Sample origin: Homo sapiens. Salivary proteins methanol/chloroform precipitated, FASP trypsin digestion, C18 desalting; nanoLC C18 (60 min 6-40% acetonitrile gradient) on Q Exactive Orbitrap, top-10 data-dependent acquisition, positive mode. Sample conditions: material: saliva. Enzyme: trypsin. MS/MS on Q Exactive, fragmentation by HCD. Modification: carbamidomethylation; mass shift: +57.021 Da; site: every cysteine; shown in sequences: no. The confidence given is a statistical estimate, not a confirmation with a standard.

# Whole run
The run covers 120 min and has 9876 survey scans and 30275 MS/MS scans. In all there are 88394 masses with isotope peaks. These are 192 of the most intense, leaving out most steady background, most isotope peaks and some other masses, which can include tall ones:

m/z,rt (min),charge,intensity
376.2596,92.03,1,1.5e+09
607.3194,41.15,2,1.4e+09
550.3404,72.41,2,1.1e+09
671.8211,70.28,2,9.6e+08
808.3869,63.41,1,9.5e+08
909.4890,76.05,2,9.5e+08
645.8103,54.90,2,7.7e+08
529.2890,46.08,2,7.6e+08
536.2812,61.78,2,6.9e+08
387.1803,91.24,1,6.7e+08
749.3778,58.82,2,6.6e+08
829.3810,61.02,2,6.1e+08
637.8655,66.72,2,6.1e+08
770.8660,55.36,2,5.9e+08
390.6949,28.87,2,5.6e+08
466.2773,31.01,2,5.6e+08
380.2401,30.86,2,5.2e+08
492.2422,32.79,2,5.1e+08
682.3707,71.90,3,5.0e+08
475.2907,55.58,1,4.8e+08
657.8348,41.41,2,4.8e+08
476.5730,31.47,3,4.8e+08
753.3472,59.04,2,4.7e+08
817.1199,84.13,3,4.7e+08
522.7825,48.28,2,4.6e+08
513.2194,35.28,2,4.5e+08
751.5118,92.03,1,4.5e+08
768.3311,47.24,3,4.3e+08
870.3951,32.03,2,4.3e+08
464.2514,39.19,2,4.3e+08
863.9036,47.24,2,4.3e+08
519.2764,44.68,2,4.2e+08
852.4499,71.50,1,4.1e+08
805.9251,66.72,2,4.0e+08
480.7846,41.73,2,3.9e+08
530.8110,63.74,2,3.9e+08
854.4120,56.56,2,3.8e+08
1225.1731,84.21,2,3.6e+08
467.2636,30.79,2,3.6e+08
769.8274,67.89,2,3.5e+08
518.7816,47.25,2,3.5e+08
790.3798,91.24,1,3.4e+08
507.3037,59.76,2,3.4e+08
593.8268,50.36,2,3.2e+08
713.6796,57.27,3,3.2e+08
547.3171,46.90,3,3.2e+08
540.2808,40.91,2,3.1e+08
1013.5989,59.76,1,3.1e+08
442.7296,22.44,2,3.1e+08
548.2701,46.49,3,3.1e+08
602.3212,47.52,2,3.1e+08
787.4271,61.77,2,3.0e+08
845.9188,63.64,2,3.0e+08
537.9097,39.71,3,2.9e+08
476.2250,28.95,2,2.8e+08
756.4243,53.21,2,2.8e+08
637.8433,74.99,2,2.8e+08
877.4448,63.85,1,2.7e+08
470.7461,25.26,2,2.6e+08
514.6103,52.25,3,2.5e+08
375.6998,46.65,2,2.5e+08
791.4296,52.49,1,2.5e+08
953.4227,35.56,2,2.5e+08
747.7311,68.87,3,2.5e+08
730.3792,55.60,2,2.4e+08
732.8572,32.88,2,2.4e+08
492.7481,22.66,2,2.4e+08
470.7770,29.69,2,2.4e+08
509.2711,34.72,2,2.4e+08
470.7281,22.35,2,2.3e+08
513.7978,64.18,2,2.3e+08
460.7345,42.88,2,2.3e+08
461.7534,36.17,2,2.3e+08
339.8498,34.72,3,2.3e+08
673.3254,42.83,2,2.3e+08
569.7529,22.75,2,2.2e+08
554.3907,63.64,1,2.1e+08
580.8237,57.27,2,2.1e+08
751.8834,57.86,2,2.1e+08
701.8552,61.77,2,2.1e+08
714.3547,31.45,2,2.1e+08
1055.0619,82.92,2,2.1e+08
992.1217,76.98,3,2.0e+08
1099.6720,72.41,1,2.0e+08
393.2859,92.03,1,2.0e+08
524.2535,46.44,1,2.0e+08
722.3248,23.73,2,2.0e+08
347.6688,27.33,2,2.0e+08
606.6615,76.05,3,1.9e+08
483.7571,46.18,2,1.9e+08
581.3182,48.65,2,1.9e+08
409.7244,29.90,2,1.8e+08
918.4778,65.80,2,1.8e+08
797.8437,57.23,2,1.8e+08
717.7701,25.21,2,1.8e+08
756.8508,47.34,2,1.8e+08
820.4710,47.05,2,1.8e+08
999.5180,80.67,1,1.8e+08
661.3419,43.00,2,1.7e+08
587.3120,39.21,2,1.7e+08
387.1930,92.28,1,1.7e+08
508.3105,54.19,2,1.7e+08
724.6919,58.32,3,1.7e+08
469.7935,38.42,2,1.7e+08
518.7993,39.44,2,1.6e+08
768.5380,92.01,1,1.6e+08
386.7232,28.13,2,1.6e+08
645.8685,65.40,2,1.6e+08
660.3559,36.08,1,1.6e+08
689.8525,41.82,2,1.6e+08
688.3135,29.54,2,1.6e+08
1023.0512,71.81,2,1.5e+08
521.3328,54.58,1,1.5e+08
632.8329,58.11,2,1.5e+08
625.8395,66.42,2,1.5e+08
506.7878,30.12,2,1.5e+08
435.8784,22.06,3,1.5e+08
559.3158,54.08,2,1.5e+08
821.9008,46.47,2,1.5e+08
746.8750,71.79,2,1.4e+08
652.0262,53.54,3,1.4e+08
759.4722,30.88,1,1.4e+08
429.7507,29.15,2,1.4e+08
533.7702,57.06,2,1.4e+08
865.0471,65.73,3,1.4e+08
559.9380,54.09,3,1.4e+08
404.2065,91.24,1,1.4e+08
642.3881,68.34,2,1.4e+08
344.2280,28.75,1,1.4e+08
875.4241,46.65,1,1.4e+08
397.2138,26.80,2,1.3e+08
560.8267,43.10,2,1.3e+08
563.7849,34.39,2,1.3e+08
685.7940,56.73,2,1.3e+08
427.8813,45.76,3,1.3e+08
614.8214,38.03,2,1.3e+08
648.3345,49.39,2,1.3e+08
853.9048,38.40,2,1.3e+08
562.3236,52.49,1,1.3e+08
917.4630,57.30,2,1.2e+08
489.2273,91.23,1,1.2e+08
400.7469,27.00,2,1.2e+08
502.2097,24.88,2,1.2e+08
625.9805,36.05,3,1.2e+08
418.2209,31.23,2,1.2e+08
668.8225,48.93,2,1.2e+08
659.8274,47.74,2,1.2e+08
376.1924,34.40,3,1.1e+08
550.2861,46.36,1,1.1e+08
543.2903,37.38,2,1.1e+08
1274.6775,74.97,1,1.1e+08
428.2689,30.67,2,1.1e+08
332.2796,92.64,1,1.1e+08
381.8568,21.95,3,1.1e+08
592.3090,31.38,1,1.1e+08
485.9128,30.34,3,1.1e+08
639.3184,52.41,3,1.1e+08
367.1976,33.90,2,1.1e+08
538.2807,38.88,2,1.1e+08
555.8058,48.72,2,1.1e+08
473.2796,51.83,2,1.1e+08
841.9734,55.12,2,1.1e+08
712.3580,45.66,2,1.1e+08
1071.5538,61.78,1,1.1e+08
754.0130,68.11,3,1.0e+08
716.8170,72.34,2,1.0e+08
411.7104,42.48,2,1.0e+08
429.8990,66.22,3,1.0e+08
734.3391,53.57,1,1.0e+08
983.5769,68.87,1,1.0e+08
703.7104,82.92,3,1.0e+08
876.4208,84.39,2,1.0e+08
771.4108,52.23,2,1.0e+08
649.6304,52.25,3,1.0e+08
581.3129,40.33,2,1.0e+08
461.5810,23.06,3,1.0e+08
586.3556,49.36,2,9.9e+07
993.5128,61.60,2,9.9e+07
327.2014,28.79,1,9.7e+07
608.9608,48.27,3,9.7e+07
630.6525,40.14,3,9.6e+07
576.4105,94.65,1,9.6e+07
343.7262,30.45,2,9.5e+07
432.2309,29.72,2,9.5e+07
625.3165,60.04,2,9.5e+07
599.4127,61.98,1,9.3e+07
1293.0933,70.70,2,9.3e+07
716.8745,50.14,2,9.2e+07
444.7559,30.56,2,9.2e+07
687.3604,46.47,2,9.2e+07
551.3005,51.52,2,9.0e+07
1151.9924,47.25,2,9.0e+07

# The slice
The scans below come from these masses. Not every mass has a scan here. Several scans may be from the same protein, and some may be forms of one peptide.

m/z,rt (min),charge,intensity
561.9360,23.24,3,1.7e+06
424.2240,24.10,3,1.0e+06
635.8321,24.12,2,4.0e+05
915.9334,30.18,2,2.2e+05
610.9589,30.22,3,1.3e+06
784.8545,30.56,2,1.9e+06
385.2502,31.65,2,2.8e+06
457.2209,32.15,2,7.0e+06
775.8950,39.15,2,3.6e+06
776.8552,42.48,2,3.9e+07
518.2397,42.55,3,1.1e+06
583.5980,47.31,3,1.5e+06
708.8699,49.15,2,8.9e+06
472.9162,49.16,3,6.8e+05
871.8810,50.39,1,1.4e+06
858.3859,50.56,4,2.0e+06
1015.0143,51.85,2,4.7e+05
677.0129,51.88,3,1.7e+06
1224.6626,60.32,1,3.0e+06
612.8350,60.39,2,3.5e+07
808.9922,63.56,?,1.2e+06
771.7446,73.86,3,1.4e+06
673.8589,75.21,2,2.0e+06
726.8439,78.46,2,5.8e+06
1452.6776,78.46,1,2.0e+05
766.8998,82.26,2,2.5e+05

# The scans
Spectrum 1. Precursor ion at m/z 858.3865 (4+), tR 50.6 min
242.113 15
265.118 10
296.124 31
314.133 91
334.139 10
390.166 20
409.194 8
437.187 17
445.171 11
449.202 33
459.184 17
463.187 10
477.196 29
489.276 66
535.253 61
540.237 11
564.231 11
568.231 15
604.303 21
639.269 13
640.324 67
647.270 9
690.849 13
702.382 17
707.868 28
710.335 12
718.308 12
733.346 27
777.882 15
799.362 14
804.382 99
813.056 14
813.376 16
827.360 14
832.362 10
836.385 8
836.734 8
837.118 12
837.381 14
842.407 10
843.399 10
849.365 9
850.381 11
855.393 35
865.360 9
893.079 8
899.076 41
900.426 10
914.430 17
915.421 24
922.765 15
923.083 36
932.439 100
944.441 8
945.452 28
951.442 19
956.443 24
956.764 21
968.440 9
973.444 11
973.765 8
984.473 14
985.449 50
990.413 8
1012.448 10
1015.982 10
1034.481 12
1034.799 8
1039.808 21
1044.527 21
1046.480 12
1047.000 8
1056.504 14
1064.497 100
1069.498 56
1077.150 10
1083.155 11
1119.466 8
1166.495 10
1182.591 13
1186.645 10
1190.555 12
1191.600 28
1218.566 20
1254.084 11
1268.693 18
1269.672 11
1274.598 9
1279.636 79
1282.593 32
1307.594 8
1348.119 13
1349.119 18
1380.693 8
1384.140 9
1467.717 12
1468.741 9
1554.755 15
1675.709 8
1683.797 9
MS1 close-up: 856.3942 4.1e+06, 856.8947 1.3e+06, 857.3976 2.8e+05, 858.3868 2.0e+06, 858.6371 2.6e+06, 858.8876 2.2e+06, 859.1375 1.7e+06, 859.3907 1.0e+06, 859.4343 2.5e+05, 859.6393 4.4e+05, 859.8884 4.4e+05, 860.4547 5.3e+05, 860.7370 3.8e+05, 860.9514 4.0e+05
Call: SPEYSTAMGAGGGHPEAFESSTPLHQAEDSQVR
Chance of being right: 0.99
Protein: Alpha-2-macroglobulin-like protein 1 (A2ML1, A8K2U0)
Fragment assignments:
b3-H2O	296.124
b3	314.133
int. PEY	390.166
a4	449.202
b4-H2O	459.184
b4	477.196
y4	489.276
y9(2+)	535.253
b5	564.231
y5	604.303
y11(2+)	640.324
b6-H2O	647.270
y12(2+)	690.849
b7-H2O	718.308
y6	733.346
y14(2+)	777.882
y7	804.382
y24(3+)	836.385
y15(2+)	842.407
y25(3+)	855.393
b18-H2O(2+)	865.360
y26(3+)	899.076
y8-H2O	914.430
y8-NH3	915.421
y27(3+)	922.765
y8	932.439
y17(2+)	951.442
y28(3+)	956.443
y29(3+)	985.449
y18(2+)	1015.982
y30(3+)	1039.808
y19(2+)	1064.497
y9	1069.498
b13	1166.495
y10	1182.591
y23(2+)	1218.566
y24(2+)	1254.084
y11	1279.636
y25(2+)	1282.593
y26(2+)	1348.119
y12	1380.693
y13	1467.717
y14	1554.755
y15	1683.797

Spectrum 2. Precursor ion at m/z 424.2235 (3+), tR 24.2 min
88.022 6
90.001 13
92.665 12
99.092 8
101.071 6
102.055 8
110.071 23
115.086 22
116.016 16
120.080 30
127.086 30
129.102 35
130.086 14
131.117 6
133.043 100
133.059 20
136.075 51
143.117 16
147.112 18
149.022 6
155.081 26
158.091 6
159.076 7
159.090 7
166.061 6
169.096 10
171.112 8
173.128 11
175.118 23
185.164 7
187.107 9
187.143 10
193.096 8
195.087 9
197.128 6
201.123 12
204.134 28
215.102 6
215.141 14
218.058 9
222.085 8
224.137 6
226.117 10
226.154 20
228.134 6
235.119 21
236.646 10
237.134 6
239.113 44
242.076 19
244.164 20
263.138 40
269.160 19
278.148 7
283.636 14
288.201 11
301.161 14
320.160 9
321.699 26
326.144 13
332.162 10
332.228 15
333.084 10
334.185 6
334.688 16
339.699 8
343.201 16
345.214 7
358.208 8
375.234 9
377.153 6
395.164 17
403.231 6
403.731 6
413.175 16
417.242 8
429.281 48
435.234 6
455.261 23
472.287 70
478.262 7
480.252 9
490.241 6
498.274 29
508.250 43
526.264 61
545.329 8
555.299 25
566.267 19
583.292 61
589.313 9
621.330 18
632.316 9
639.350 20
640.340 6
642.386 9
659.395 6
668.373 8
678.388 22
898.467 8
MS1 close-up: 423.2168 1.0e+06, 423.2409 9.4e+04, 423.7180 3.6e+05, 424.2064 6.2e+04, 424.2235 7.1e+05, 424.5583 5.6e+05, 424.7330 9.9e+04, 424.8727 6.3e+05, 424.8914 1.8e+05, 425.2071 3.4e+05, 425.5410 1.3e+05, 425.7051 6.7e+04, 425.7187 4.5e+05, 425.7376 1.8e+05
Call: THSSLLCPK[Carbamyl]GK
Chance of being right: 0.90
Protein: Alpha-2-macroglobulin-like protein 1 (A2ML1, A8K2U0)
Fragment assignments:
imm. H	110.071
y1-H2O	129.102
y1-NH3	130.086
imm. C(cam)	133.043
y1	147.112
y2-NH3	187.107
y2	204.134
y4-NH3(2+)	228.134
y4(2+)	236.646
b2	239.113
b3	326.144
y3-NH3	358.208
y3	375.234
b4-H2O	395.164
b4	413.175
y4-NH3	455.261
y4	472.287
b5-H2O	508.250
b5	526.264
b6-H2O	621.330
y5	632.316
b6	639.350

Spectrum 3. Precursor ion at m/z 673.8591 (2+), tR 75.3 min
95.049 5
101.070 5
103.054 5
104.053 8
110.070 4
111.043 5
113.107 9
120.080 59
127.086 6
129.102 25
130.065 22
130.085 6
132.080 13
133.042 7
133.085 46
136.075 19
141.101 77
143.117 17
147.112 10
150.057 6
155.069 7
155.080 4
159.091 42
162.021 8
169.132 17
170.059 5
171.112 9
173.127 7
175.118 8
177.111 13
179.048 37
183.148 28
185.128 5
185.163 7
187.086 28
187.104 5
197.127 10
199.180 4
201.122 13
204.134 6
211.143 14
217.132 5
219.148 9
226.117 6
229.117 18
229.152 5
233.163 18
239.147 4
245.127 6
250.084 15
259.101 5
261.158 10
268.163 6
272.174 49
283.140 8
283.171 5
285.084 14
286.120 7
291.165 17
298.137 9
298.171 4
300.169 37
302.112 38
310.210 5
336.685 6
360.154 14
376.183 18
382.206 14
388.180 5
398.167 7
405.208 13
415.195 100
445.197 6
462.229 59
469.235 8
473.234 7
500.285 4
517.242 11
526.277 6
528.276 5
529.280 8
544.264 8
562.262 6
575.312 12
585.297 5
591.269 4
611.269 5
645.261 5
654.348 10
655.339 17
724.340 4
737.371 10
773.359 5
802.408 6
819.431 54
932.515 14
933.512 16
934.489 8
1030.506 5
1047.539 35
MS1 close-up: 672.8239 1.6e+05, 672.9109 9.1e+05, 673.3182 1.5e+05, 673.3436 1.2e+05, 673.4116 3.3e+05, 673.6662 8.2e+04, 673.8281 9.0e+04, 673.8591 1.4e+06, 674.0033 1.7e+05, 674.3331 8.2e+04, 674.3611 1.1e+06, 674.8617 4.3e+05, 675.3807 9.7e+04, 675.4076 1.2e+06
Call: LWDLFPIGNSGK
Chance of being right: 0.99
Protein: Alpha-2-macroglobulin-like protein 1 (A2ML1, A8K2U0)
Fragment assignments:
imm. F	120.080
y1-H2O	129.102
y1-NH3	130.085
y1	147.112
imm. W	159.091
y2-NH3	187.104
y2	204.134
int. GNS	259.101
int. PIG	268.163
a2	272.174
y3	291.165
b2	300.169
y7(2+)	336.685
int. DLF	376.183
int. PIGN	382.206
y4-NH3	388.180
y4	405.208
b3	415.195
y5-NH3	445.197
y5	462.229
int. PIGNS	469.235
int. DLFP	473.234
a4	500.285
b4	528.276
int. WDLF	562.262
y6	575.312
y7-H2O	654.348
y7-NH3	655.339
y8-NH3	802.408
y8	819.431
y9	932.515
y9 13C	933.512
y10-NH3	1030.506
y10	1047.539

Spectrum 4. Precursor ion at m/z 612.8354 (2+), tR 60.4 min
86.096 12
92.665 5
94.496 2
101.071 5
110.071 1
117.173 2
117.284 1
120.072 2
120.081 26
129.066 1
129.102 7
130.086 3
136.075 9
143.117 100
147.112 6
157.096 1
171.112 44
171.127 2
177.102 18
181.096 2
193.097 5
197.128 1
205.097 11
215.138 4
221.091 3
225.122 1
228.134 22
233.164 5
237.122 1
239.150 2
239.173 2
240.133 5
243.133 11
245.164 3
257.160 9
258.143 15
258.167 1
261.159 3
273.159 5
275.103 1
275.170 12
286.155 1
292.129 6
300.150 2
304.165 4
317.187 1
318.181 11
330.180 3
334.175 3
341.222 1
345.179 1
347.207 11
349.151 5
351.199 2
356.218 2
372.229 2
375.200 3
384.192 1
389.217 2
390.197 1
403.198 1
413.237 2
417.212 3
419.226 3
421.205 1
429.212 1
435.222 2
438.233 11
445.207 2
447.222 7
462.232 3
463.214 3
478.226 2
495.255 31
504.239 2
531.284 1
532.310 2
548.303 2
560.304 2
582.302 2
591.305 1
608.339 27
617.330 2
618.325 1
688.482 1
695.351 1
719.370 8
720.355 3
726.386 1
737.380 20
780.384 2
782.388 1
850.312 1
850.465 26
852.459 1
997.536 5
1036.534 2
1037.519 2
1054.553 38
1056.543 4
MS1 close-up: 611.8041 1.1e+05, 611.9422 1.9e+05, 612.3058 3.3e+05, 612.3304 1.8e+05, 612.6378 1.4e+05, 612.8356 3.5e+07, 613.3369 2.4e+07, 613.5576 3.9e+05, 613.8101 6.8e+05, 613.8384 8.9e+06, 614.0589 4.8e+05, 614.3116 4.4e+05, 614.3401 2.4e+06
Call: AVGFLEIGYQK
Chance of being right: 0.99
Protein: Alpha-2-macroglobulin-like protein 1 (A2ML1, A8K2U0)
Fragment assignments:
imm. L/I	86.096
imm. Q	101.071
imm. F	120.081
y1-H2O	129.102
y1-NH3	130.086
imm. Y	136.075
a2	143.117
y1	147.112
int. VG	157.096
b2	171.112
int. GF-CO	177.102
int. GY-CO	193.097
int. GF	205.097
int. LE-CO	215.138
int. GY	221.091
int. LE-H2O	225.122
b3	228.134
int. FL-CO	233.164
int. LE	243.133
y2-H2O	257.160
y2-NH3	258.143
int. FL	261.159
y2	275.170
int. YQ	292.129
int. VGF	304.165
int. GFL	318.181
int. IGY	334.175
a4	347.207
int. GYQ	349.151
int. LEI	356.218
b4	375.200
int. LEIG	413.237
y3-NH3	421.205
y3	438.233
int. GFLE	447.222
int. IGYQ	462.232
int. EIGY	463.214
y4-NH3	478.226
y4	495.255
y5	608.339
b6	617.330
y6-H2O	719.370
y6-NH3	720.355
y6	737.380
y7	850.465
y8	997.536
y9-H2O	1036.534
y9-NH3	1037.519
y9	1054.553

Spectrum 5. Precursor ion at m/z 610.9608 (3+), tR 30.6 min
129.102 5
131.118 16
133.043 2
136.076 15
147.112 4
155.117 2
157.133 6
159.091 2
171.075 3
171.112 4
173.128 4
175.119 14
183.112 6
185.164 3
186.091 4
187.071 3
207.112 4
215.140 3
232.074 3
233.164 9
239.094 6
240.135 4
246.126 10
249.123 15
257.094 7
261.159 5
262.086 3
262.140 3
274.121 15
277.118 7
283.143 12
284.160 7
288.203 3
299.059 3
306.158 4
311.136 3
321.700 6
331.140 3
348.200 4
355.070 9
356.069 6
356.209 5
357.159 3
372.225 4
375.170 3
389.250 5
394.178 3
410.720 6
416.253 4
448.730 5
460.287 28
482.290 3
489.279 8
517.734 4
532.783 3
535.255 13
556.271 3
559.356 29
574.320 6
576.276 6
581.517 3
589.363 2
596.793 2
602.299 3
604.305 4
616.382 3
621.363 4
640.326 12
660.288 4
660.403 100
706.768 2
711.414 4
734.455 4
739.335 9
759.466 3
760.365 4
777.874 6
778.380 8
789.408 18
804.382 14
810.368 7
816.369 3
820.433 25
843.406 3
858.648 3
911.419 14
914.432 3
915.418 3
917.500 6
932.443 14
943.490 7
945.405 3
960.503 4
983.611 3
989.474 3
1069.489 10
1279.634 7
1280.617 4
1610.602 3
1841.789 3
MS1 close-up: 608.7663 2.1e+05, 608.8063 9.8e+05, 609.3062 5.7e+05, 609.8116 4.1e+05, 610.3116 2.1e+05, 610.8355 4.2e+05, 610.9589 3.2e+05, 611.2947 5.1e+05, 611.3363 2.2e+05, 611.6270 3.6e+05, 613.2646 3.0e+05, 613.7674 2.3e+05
Compared with scan 1, the neutral mass is about 1599.66 Da lighter. Shared peaks include scan 1's y5, y7, y8, y9, y9(2+), y11, y11(2+) and y14(2+).
Call: FESSTPLHQAEDSQVR
Chance of being right: 0.99
Protein: Alpha-2-macroglobulin-like protein 1 (A2ML1, A8K2U0)
Fragment assignments:
y1	175.119
a2	249.123
b2	277.118
y7-NH3(2+)	394.178
y4	489.279
y9(2+)	535.255
y5	604.305
y11(2+)	640.326
y14(2+)	777.874
y14(2+) 13C	778.380
y7	804.382
y8-H2O	914.432
y8-NH3	915.418
y8	932.443
y9	1069.489
y11	1279.634

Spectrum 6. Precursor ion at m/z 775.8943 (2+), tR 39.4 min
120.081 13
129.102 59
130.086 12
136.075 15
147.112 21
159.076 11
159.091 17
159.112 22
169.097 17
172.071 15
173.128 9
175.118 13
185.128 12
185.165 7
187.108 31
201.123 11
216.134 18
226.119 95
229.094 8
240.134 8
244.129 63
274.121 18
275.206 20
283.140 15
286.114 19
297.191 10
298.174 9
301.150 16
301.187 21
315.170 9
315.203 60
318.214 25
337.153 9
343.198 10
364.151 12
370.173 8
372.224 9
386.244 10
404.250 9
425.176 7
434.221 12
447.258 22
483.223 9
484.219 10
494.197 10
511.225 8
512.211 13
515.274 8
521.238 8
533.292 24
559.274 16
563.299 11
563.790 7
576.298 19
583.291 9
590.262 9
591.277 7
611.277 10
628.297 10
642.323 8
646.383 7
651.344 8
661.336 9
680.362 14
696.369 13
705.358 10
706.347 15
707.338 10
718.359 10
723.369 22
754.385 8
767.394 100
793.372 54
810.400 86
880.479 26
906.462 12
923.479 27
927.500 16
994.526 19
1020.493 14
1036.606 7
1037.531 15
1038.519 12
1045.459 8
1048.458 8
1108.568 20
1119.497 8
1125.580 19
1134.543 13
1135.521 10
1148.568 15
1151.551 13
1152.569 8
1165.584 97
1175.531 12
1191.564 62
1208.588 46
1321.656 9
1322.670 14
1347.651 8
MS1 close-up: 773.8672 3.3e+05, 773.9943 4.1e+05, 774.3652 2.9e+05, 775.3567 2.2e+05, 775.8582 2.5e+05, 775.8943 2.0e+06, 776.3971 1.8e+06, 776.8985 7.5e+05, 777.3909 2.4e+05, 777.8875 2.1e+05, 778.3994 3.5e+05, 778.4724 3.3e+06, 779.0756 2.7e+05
Call: not identified

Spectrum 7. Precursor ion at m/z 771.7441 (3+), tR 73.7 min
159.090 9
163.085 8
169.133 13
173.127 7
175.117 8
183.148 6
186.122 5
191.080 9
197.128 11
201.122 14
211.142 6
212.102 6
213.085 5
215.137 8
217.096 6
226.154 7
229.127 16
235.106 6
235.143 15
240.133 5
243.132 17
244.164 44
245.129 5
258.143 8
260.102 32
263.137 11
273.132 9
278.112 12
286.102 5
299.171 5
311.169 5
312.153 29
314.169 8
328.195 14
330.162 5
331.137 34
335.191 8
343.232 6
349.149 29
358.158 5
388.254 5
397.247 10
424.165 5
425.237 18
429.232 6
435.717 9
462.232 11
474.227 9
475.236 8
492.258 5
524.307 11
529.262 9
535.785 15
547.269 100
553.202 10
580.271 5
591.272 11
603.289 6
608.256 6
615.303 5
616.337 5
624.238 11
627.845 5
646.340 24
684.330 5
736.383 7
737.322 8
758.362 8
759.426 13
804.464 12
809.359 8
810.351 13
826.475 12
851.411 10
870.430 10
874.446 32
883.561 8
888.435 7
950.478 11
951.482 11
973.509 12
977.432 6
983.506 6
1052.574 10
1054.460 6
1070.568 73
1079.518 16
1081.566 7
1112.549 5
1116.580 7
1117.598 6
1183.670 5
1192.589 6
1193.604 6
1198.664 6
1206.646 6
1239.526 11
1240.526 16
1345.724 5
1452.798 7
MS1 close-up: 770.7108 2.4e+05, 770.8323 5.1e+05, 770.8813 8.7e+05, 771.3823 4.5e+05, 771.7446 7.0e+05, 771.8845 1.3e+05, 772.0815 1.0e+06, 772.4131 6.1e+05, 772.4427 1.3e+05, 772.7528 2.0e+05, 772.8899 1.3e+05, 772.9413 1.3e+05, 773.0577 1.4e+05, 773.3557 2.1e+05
Call: GK[Carbamyl]VASESVSLELPVDIVPDSTK
Chance of being right: 0.80
Competing matches: [Carbamyl]-GKVASESVSLELPVDIVPDSTK, 0.05
The peaks do not settle the modification site.
Protein: Alpha-2-macroglobulin-like protein 1 (A2ML1, A8K2U0)
Fragment assignments (top candidate):
b2-NH3	212.102
y4-NH3(2+)	217.096
b2	229.127
int. VAS-H2O	240.133
int. VAS	258.143
b3-NH3	311.169
int. PVD	312.153
b3	328.195
int. SLE	330.162
y3	335.191
int. LPVD	425.237
int. VSLE	429.232
b9-H2O(2+)	435.717
b10-H2O(2+)	492.258
int. PVDIV	524.307
y5-H2O	529.262
y10(2+)	535.785
y5	547.269
b6	615.303
y6	646.340
b7-H2O	684.330
y7	759.426
b9-H2O	870.430
y8	874.446
b9	888.435
y9	973.509
b10-H2O	983.506
y10-H2O	1052.574
y10	1070.568
b11-H2O	1112.549
y11	1183.670

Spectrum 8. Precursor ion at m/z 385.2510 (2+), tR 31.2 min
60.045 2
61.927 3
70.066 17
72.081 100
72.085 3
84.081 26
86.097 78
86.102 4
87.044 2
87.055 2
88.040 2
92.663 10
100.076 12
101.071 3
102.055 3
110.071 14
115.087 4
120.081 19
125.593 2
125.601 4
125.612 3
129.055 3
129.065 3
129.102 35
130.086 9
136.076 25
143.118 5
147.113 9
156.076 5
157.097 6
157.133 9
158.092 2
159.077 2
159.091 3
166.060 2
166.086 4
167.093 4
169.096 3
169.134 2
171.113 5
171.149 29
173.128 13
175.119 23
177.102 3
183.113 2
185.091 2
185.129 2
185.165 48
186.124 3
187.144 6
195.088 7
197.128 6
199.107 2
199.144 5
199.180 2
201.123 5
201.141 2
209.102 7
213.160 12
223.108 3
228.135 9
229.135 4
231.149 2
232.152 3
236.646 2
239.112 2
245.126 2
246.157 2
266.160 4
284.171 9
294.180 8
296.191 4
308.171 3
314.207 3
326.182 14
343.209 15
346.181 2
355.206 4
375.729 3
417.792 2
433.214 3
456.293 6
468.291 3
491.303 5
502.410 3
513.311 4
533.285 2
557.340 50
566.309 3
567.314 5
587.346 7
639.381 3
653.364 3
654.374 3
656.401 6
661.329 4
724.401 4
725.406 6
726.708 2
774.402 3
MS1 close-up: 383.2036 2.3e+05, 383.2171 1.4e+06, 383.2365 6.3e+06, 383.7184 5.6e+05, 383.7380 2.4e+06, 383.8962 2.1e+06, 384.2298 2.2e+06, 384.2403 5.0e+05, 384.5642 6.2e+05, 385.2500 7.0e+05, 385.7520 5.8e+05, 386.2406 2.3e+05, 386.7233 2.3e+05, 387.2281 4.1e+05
Call: LVTLPAR
Chance of being right: 0.99
Protein: Alpha-2-macroglobulin-like protein 1 (A2ML1, A8K2U0)
Fragment assignments:
imm. P	70.066
imm. V	72.081
imm. L/I	86.097
y1-NH3	158.092
int. PA	169.096
int. VT-CO	173.128
y1	175.119
int. VT-H2O	183.113
a2	185.165
int. VT	201.123
b2	213.160
y2	246.157
b3	314.207
y3-NH3	326.182
y3	343.209
y4	456.293
y5	557.340
y6-NH3	639.381

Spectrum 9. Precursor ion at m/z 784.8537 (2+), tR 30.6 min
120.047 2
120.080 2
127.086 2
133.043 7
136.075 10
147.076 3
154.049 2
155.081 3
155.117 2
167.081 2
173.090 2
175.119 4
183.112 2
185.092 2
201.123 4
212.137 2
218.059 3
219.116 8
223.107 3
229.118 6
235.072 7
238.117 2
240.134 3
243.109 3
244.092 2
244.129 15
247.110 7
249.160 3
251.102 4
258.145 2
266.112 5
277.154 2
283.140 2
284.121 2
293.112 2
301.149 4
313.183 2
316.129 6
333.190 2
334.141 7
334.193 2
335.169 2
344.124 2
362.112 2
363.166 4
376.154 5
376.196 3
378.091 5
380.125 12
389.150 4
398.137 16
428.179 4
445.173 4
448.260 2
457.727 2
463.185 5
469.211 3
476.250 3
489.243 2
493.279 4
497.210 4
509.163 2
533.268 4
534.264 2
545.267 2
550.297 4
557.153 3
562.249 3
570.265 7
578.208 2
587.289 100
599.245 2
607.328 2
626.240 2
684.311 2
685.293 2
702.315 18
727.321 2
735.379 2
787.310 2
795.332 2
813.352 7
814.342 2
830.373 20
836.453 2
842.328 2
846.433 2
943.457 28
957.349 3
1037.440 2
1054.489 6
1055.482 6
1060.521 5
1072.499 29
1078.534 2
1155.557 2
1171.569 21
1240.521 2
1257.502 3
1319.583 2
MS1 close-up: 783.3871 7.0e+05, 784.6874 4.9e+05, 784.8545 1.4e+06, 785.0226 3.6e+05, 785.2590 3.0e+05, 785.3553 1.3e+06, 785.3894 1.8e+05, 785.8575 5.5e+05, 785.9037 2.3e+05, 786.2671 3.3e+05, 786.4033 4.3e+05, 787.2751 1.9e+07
Call: YSM[Oxidation]VELQDPNSNR
Chance of being right: 0.99
Protein: Alpha-2-macroglobulin-like protein 1 (A2ML1, A8K2U0)
Fragment assignments:
imm. Y	136.075
y1	175.119
int. VE-CO	201.123
int. M[Oxidation]V-CO	219.116
a2	223.107
int. VE	229.118
int. SM[Oxidation]	235.072
int. QD	244.092
int. M[Oxidation]V	247.110
b2	251.102
b3-CH4SO	334.141
int. M[Oxidation]VE	376.154
y3	376.196
b3-H2O	380.125
b3	398.137
int. SM[Oxidation]VE	463.185
a4	469.211
b4	497.210
b5-CH4SO	562.249
y5-NH3	570.265
y5	587.289
y6-H2O	684.311
y6-NH3	685.293
y6	702.315
y7-NH3	813.352
y7	830.373
y8	943.457
y9-H2O	1054.489
y9-NH3	1055.482
y9	1072.499
y10	1171.569

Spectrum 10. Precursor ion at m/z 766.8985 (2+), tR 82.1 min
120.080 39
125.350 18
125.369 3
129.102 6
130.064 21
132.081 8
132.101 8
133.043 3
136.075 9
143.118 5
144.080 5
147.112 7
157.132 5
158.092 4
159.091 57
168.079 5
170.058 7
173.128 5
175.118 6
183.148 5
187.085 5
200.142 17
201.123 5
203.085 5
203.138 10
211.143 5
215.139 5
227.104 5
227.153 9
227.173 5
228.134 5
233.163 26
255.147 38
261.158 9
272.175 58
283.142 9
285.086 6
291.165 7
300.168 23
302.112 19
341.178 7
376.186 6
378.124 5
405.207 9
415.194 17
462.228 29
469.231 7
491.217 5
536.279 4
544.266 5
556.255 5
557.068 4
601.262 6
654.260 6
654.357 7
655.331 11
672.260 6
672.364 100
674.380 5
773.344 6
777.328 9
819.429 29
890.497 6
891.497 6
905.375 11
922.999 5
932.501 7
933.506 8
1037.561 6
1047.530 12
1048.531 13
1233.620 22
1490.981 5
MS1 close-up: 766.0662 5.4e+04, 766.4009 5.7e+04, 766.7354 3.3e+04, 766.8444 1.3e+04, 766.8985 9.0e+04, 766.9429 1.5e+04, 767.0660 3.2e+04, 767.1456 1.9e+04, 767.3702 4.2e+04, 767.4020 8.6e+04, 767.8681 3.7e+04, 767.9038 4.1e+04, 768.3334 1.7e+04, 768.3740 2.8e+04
Compared with scan 3, this peptide measures about 186.08 Da heavier. The peaks in common include that scan's y1, y3, y4, y5 and y8. Moved by the same mass: that scan's y10 to 1233.620 (y11 here).
Call: WLWDLFPIGNSGK
Chance of being right: 0.99
Protein: Alpha-2-macroglobulin-like protein 1 (A2ML1, A8K2U0)
Fragment assignments:
imm. F	120.080
y1-H2O	129.102
y1	147.112
imm. W	159.091
int. PI-CO	183.148
int. PI	211.143
int. LF-CO	233.163
int. LF	261.158
a2	272.175
y3	291.165
b2	300.168
int. WD	302.112
int. DLF	376.186
y4	405.207
int. LWD	415.194
y5	462.228
y7-H2O	654.357
y7-NH3	655.331
y7	672.364
y8	819.429
y11	1233.620

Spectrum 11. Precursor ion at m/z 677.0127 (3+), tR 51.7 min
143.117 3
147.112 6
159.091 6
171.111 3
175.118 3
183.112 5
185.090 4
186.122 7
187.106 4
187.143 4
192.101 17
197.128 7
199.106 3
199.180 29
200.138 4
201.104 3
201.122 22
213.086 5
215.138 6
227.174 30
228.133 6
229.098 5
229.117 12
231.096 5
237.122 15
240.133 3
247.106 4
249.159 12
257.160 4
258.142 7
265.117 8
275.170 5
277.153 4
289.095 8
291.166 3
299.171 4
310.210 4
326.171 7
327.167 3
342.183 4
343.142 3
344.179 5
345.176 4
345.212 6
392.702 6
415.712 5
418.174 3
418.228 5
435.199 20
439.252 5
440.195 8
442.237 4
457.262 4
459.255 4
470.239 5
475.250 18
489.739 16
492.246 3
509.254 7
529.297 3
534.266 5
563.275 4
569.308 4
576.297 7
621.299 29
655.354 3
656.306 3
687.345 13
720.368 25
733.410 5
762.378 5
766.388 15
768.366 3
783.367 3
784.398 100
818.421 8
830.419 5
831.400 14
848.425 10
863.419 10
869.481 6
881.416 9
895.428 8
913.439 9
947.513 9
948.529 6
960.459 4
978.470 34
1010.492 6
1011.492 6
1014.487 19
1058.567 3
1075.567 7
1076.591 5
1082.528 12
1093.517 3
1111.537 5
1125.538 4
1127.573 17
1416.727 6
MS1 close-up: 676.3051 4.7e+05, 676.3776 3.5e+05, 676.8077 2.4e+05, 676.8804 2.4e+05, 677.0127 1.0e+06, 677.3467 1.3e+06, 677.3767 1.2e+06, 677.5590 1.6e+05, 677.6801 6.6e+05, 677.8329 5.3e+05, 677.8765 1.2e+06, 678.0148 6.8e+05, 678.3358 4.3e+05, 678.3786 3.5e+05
Call: YTYGKPMLGAVQVSVCQK
Chance of being right: 0.99
Protein: Alpha-2-macroglobulin-like protein 1 (A2ML1, A8K2U0)
Fragment assignments:
y1	147.112
int. GAV	228.133
a2	237.122
b2-H2O	247.106
y2-H2O	257.160
y2-NH3	258.142
b2	265.117
y2	275.170
int. AVQ	299.171
int. PML	342.183
y7-H2O(2+)	415.712
y3-NH3	418.174
y3	435.199
int. PMLGA	470.239
y4	534.266
int. PMLGAV	569.308
y5	621.299
y6	720.368
y7-H2O	830.419
y7-NH3	831.400
y7	848.425
b9	1011.492
b10	1082.528
y13	1416.727
Likely also present: DLFPDGSISSSTK [z=2] - b2 229.117, y5 509.254, y8 766.388, y9 881.416, y10 978.470, y11 1125.538

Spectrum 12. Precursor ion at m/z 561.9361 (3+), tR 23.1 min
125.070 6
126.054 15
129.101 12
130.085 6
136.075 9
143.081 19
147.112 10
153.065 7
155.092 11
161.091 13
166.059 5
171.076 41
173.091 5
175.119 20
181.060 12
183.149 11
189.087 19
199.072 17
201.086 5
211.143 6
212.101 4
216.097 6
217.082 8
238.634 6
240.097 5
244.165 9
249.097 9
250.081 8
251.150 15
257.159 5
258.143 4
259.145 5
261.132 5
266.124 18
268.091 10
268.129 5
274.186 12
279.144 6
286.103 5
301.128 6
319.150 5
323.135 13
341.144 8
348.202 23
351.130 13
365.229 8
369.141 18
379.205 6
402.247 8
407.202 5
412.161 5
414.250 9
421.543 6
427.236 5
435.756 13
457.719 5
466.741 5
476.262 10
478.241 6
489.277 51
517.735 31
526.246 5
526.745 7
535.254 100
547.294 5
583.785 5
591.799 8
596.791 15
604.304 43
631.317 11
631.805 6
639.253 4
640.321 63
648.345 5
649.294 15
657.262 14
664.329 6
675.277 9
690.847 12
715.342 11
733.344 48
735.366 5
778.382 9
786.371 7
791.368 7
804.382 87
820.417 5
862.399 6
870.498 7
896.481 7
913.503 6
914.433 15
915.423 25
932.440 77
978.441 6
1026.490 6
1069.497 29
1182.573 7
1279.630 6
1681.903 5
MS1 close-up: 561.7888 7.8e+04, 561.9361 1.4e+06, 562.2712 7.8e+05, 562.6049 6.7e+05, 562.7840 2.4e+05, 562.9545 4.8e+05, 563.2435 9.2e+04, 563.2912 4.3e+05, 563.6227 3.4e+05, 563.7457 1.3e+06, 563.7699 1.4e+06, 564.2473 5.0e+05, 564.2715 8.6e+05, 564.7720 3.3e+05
Relative to scan 5, this peptide measures about 147.07 Da lighter. The peaks in common include that scan's y4, y5, y7, y8, y9, y9(2+), y11 and y11(2+).
Call: ESSTPLHQAEDSQVR
Chance of being right: 0.99
Protein: Alpha-2-macroglobulin-like protein 1 (A2ML1, A8K2U0)
Fragment assignments:
int. AE-CO	173.091
y1	175.119
int. PL-CO	183.149
a2	189.087
b2-H2O	199.072
int. AE	201.086
int. PL	211.143
int. SQ	216.097
b2	217.082
int. LH	251.150
y2-NH3	257.159
int. HQ	266.124
y2	274.186
b3-H2O	286.103
int. PLH	348.202
int. LHQ	379.205
y3	402.247
y8-H2O(2+)	457.719
int. PLHQ	476.262
y4	489.277
y9-H2O(2+)	526.246
y9-NH3(2+)	526.745
y9(2+)	535.254
int. PLHQA	547.294
y10(2+)	591.799
y5	604.304
y11-H2O(2+)	631.317
y11-NH3(2+)	631.805
y11(2+)	640.321
y12(2+)	690.847
y6-H2O	715.342
y6	733.344
y7-H2O	786.371
y7	804.382
b8-H2O	862.399
y8-H2O	914.433
y8-NH3	915.423
y8	932.440
y9	1069.497
y10	1182.573
y11	1279.630

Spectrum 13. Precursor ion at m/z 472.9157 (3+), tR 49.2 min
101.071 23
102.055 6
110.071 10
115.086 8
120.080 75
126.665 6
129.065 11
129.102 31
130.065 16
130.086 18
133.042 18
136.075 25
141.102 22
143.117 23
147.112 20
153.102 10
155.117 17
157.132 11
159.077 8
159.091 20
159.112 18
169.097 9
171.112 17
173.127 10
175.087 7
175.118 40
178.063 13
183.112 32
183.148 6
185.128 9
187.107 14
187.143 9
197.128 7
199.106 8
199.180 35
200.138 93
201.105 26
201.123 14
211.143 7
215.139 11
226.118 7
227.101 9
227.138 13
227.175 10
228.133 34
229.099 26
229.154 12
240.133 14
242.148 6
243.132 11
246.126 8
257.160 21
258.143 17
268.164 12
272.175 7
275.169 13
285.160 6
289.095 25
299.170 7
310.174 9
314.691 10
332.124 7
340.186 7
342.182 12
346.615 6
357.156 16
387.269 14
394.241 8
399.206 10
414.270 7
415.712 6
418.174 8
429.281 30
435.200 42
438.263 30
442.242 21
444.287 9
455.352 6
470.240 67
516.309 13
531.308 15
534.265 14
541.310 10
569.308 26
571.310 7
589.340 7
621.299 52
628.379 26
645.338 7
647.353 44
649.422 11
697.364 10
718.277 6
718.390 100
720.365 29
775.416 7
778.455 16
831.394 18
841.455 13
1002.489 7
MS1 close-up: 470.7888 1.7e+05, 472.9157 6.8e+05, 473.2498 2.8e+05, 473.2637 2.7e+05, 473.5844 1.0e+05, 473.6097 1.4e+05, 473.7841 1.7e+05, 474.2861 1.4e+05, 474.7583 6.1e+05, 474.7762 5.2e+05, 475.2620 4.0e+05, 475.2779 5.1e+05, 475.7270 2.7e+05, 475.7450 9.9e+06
Compared with scan 11, the neutral mass is about 612.29 Da lighter. Shared peaks include that scan's y1, y2, y3, y4, y5 and y6. Moved by the same mass: scan 11's b9 to 399.206 (b4 here), b10 to 470.240 (b5 here).
Call: PMLGAVQVSVCQK
Chance of being right: 0.99
Protein: Alpha-2-macroglobulin-like protein 1 (A2ML1, A8K2U0)
Fragment assignments:
imm. Q	101.071
y1-H2O	129.102
y1-NH3	130.086
imm. C(cam)	133.042
y1	147.112
a2	201.105
int. GAV	228.133
b2	229.099
int. LGA	242.148
y2-H2O	257.160
y2-NH3	258.143
y2	275.169
int. AVQ	299.170
b3	342.182
b4	399.206
y7-H2O(2+)	415.712
y3-NH3	418.174
y3	435.200
a5	442.242
b5	470.240
y4	534.265
a6	541.310
b6	569.308
y5	621.299
b7	697.364
y6	720.365
y7-NH3	831.394

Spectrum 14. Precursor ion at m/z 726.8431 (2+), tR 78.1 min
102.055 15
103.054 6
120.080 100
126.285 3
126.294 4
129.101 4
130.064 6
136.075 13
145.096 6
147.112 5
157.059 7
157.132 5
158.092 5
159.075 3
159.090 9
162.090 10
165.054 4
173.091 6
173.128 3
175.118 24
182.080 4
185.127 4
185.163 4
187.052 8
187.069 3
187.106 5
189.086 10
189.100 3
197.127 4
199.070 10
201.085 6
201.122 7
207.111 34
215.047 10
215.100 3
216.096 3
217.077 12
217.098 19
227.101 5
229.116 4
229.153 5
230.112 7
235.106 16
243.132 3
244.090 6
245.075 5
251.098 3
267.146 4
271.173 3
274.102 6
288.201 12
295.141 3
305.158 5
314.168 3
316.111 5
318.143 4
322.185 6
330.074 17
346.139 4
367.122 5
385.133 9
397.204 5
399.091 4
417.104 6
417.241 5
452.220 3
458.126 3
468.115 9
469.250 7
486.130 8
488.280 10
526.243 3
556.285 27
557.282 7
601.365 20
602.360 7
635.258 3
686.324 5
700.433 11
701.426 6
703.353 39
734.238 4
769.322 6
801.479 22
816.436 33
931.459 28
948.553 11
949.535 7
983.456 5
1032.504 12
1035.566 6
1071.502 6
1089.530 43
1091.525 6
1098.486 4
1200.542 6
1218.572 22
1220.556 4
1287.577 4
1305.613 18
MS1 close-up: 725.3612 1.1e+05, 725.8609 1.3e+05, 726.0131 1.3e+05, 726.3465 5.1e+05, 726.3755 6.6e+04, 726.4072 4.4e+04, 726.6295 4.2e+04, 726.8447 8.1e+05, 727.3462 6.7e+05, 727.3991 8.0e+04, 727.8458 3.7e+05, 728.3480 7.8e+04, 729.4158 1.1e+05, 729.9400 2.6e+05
Call: FSEGTDLFSFFR
Chance of being right: 0.99
Protein: Alpha-2-macroglobulin-like protein 1 (A2ML1, A8K2U0)
Fragment assignments:
imm. E	102.055
imm. F	120.080
y1-NH3	158.092
int. GT	159.075
y1	175.118
int. EG	187.069
int. DL-CO	201.122
a2	207.111
b2-H2O	217.098
int. DL	229.116
b2	235.106
int. FF-CO	267.146
int. SEG	274.102
int. FF	295.141
y2-NH3	305.158
y2	322.185
b3-H2O	346.139
y3	469.250
y4	556.285
y5-NH3	686.324
y5	703.353
y6	816.436
y7	931.459
y8	1032.504
y9	1089.530
y10	1218.572
y11	1305.613

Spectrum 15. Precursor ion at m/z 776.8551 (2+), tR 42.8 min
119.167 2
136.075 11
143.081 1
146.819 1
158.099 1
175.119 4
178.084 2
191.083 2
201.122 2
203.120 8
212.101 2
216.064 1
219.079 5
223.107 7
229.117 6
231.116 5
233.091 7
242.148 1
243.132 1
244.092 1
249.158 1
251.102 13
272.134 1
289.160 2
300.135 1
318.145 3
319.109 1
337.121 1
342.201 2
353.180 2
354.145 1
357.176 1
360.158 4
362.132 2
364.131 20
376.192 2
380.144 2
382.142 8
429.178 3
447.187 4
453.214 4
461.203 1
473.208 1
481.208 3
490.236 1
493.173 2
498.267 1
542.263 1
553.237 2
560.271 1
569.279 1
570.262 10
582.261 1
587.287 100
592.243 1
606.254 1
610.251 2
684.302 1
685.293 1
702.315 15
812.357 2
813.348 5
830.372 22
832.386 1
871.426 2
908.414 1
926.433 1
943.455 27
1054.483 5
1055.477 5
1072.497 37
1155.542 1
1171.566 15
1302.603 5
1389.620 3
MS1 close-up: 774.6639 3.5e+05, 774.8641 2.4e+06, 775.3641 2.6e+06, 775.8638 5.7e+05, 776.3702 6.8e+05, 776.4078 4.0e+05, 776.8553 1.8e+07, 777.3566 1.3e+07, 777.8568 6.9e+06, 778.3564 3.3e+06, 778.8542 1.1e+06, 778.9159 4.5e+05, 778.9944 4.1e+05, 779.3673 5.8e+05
Relative to scan 9, this peptide measures about 16.00 Da lighter. Recurring here: scan 9's y1, y3, y5, y6, y7, y8, y9 and y10. Moved by the same mass: that scan's b3 to 382.142, b4 to 481.208.
Call: YSMVELQDPNSNR
Chance of being right: 0.99
Protein: Alpha-2-macroglobulin-like protein 1 (A2ML1, A8K2U0)
Fragment assignments:
imm. Y	136.075
y1	175.119
int. SM-CO	191.083
int. VE-CO	201.122
int. MV-CO	203.120
int. PN	212.101
int. SM	219.079
a2	223.107
int. VE	229.117
int. MV	231.116
b2-H2O	233.091
int. LQ	242.148
int. EL	243.132
int. QD	244.092
b2	251.102
y2-NH3	272.134
y2	289.160
int. SMV-H2O	300.135
int. SMV	318.145
int. VEL	342.201
a3	354.145
int. LQD	357.176
int. MVE	360.158
b3-H2O	364.131
y3	376.192
b3	382.142
int. SMVE	447.187
a4	453.214
y4-NH3	473.208
b4	481.208
y4	490.236
y5-H2O	569.279
y5-NH3	570.262
a5	582.261
y5	587.287
b5-H2O	592.243
b5	610.251
y6-H2O	684.302
y6-NH3	685.293
y6	702.315
y7-H2O	812.357
y7-NH3	813.348
y7	830.372
y8-NH3	926.433
y8	943.455
y9-H2O	1054.483
y9-NH3	1055.477
y9	1072.497
y10	1171.566
y11	1302.603

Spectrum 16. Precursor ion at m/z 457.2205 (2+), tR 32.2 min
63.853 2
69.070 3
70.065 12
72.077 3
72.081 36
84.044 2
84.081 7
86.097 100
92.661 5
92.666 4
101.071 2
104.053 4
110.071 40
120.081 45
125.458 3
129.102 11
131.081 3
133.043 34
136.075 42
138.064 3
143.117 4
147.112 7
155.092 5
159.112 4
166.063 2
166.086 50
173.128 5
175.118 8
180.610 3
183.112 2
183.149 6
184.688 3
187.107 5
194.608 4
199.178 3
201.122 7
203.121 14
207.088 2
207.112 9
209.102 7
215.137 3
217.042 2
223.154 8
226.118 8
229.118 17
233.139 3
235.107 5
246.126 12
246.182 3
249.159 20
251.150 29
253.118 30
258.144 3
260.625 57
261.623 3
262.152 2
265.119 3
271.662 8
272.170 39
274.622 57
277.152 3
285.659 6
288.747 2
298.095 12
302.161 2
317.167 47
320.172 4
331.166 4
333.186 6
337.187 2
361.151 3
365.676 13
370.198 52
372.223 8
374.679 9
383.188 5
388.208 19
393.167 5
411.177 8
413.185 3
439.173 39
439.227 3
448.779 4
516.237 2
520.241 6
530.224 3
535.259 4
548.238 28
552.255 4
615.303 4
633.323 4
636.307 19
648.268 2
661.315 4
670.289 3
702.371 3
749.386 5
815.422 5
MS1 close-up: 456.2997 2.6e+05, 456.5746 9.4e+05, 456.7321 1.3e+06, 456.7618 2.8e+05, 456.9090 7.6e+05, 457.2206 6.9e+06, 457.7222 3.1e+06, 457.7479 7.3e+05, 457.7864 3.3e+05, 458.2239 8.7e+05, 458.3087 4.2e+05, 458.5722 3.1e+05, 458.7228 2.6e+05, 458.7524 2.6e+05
Call: HLHCISF
Chance of being right: 0.90
Protein: Alpha-2-macroglobulin-like protein 1 (A2ML1, A8K2U0) (or a close relative)
Fragment assignments:
imm. L/I	86.097
imm. H	110.071
imm. F	120.081
imm. C(cam)	133.043
y1	166.086
int. IS-CO	173.128
int. IS-H2O	183.112
int. IS	201.122
a2	223.154
b2-H2O	233.139
y2-H2O	235.107
b2	251.150
y2	253.118
b4(2+)	274.622
int. HC	298.095
b5(2+)	331.166
int. CIS	361.151
b6-H2O(2+)	365.676
b3-H2O	370.198
b6(2+)	374.679
b3	388.208
int. LHC	411.177
a4	520.241
b4-H2O	530.224
b4	548.238
a5	633.323
b5	661.315

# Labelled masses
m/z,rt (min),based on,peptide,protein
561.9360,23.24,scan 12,ESSTPLHQAEDSQVR,A2ML1
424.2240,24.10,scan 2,THSSLLCPK[Carbamyl]GK,A2ML1
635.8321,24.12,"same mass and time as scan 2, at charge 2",THSSLLCPK[Carbamyl]GK,A2ML1
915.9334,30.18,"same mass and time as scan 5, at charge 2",FESSTPLHQAEDSQVR,A2ML1
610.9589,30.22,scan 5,FESSTPLHQAEDSQVR,A2ML1
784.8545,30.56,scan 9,YSM[Oxidation]VELQDPNSNR,A2ML1
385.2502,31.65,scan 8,LVTLPAR,A2ML1
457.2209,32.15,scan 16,HLHCISF,A2ML1 (or a close relative)
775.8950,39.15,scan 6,not assigned,-
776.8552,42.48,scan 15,YSMVELQDPNSNR,A2ML1
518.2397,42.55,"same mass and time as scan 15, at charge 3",YSMVELQDPNSNR,A2ML1
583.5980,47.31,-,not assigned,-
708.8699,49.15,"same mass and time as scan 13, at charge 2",PMLGAVQVSVCQK,A2ML1
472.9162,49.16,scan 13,PMLGAVQVSVCQK,A2ML1
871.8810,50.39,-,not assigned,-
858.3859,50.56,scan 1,SPEYSTAMGAGGGHPEAFESSTPLHQAEDSQVR,A2ML1
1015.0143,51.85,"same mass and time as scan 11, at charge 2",YTYGKPMLGAVQVSVCQK,A2ML1
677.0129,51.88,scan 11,YTYGKPMLGAVQVSVCQK,A2ML1
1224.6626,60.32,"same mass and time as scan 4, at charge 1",AVGFLEIGYQK,A2ML1
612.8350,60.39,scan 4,AVGFLEIGYQK,A2ML1
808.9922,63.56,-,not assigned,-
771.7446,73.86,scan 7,GK[Carbamyl]VASESVSLELPVDIVPDSTK (site uncertain),A2ML1
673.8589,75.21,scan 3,LWDLFPIGNSGK,A2ML1
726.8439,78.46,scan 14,FSEGTDLFSFFR,A2ML1
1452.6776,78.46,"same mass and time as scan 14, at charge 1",FSEGTDLFSFFR,A2ML1
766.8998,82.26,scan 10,WLWDLFPIGNSGK,A2ML1

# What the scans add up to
- Scans 1, 2, 3, 4, 5, 7, 8, 9, 10, 11, 12, 13, 14, 15 and 16: 14 peptides of Alpha-2-macroglobulin-like protein 1 (A2ML1, A8K2U0). These scans cover residues 24-30, 75-81, 155-167, 244-261, 665-676, 698-730, 737-749, 913-943 and 1002-1012 of its 1454 residues. 1 of the peptides could also come from a close relative.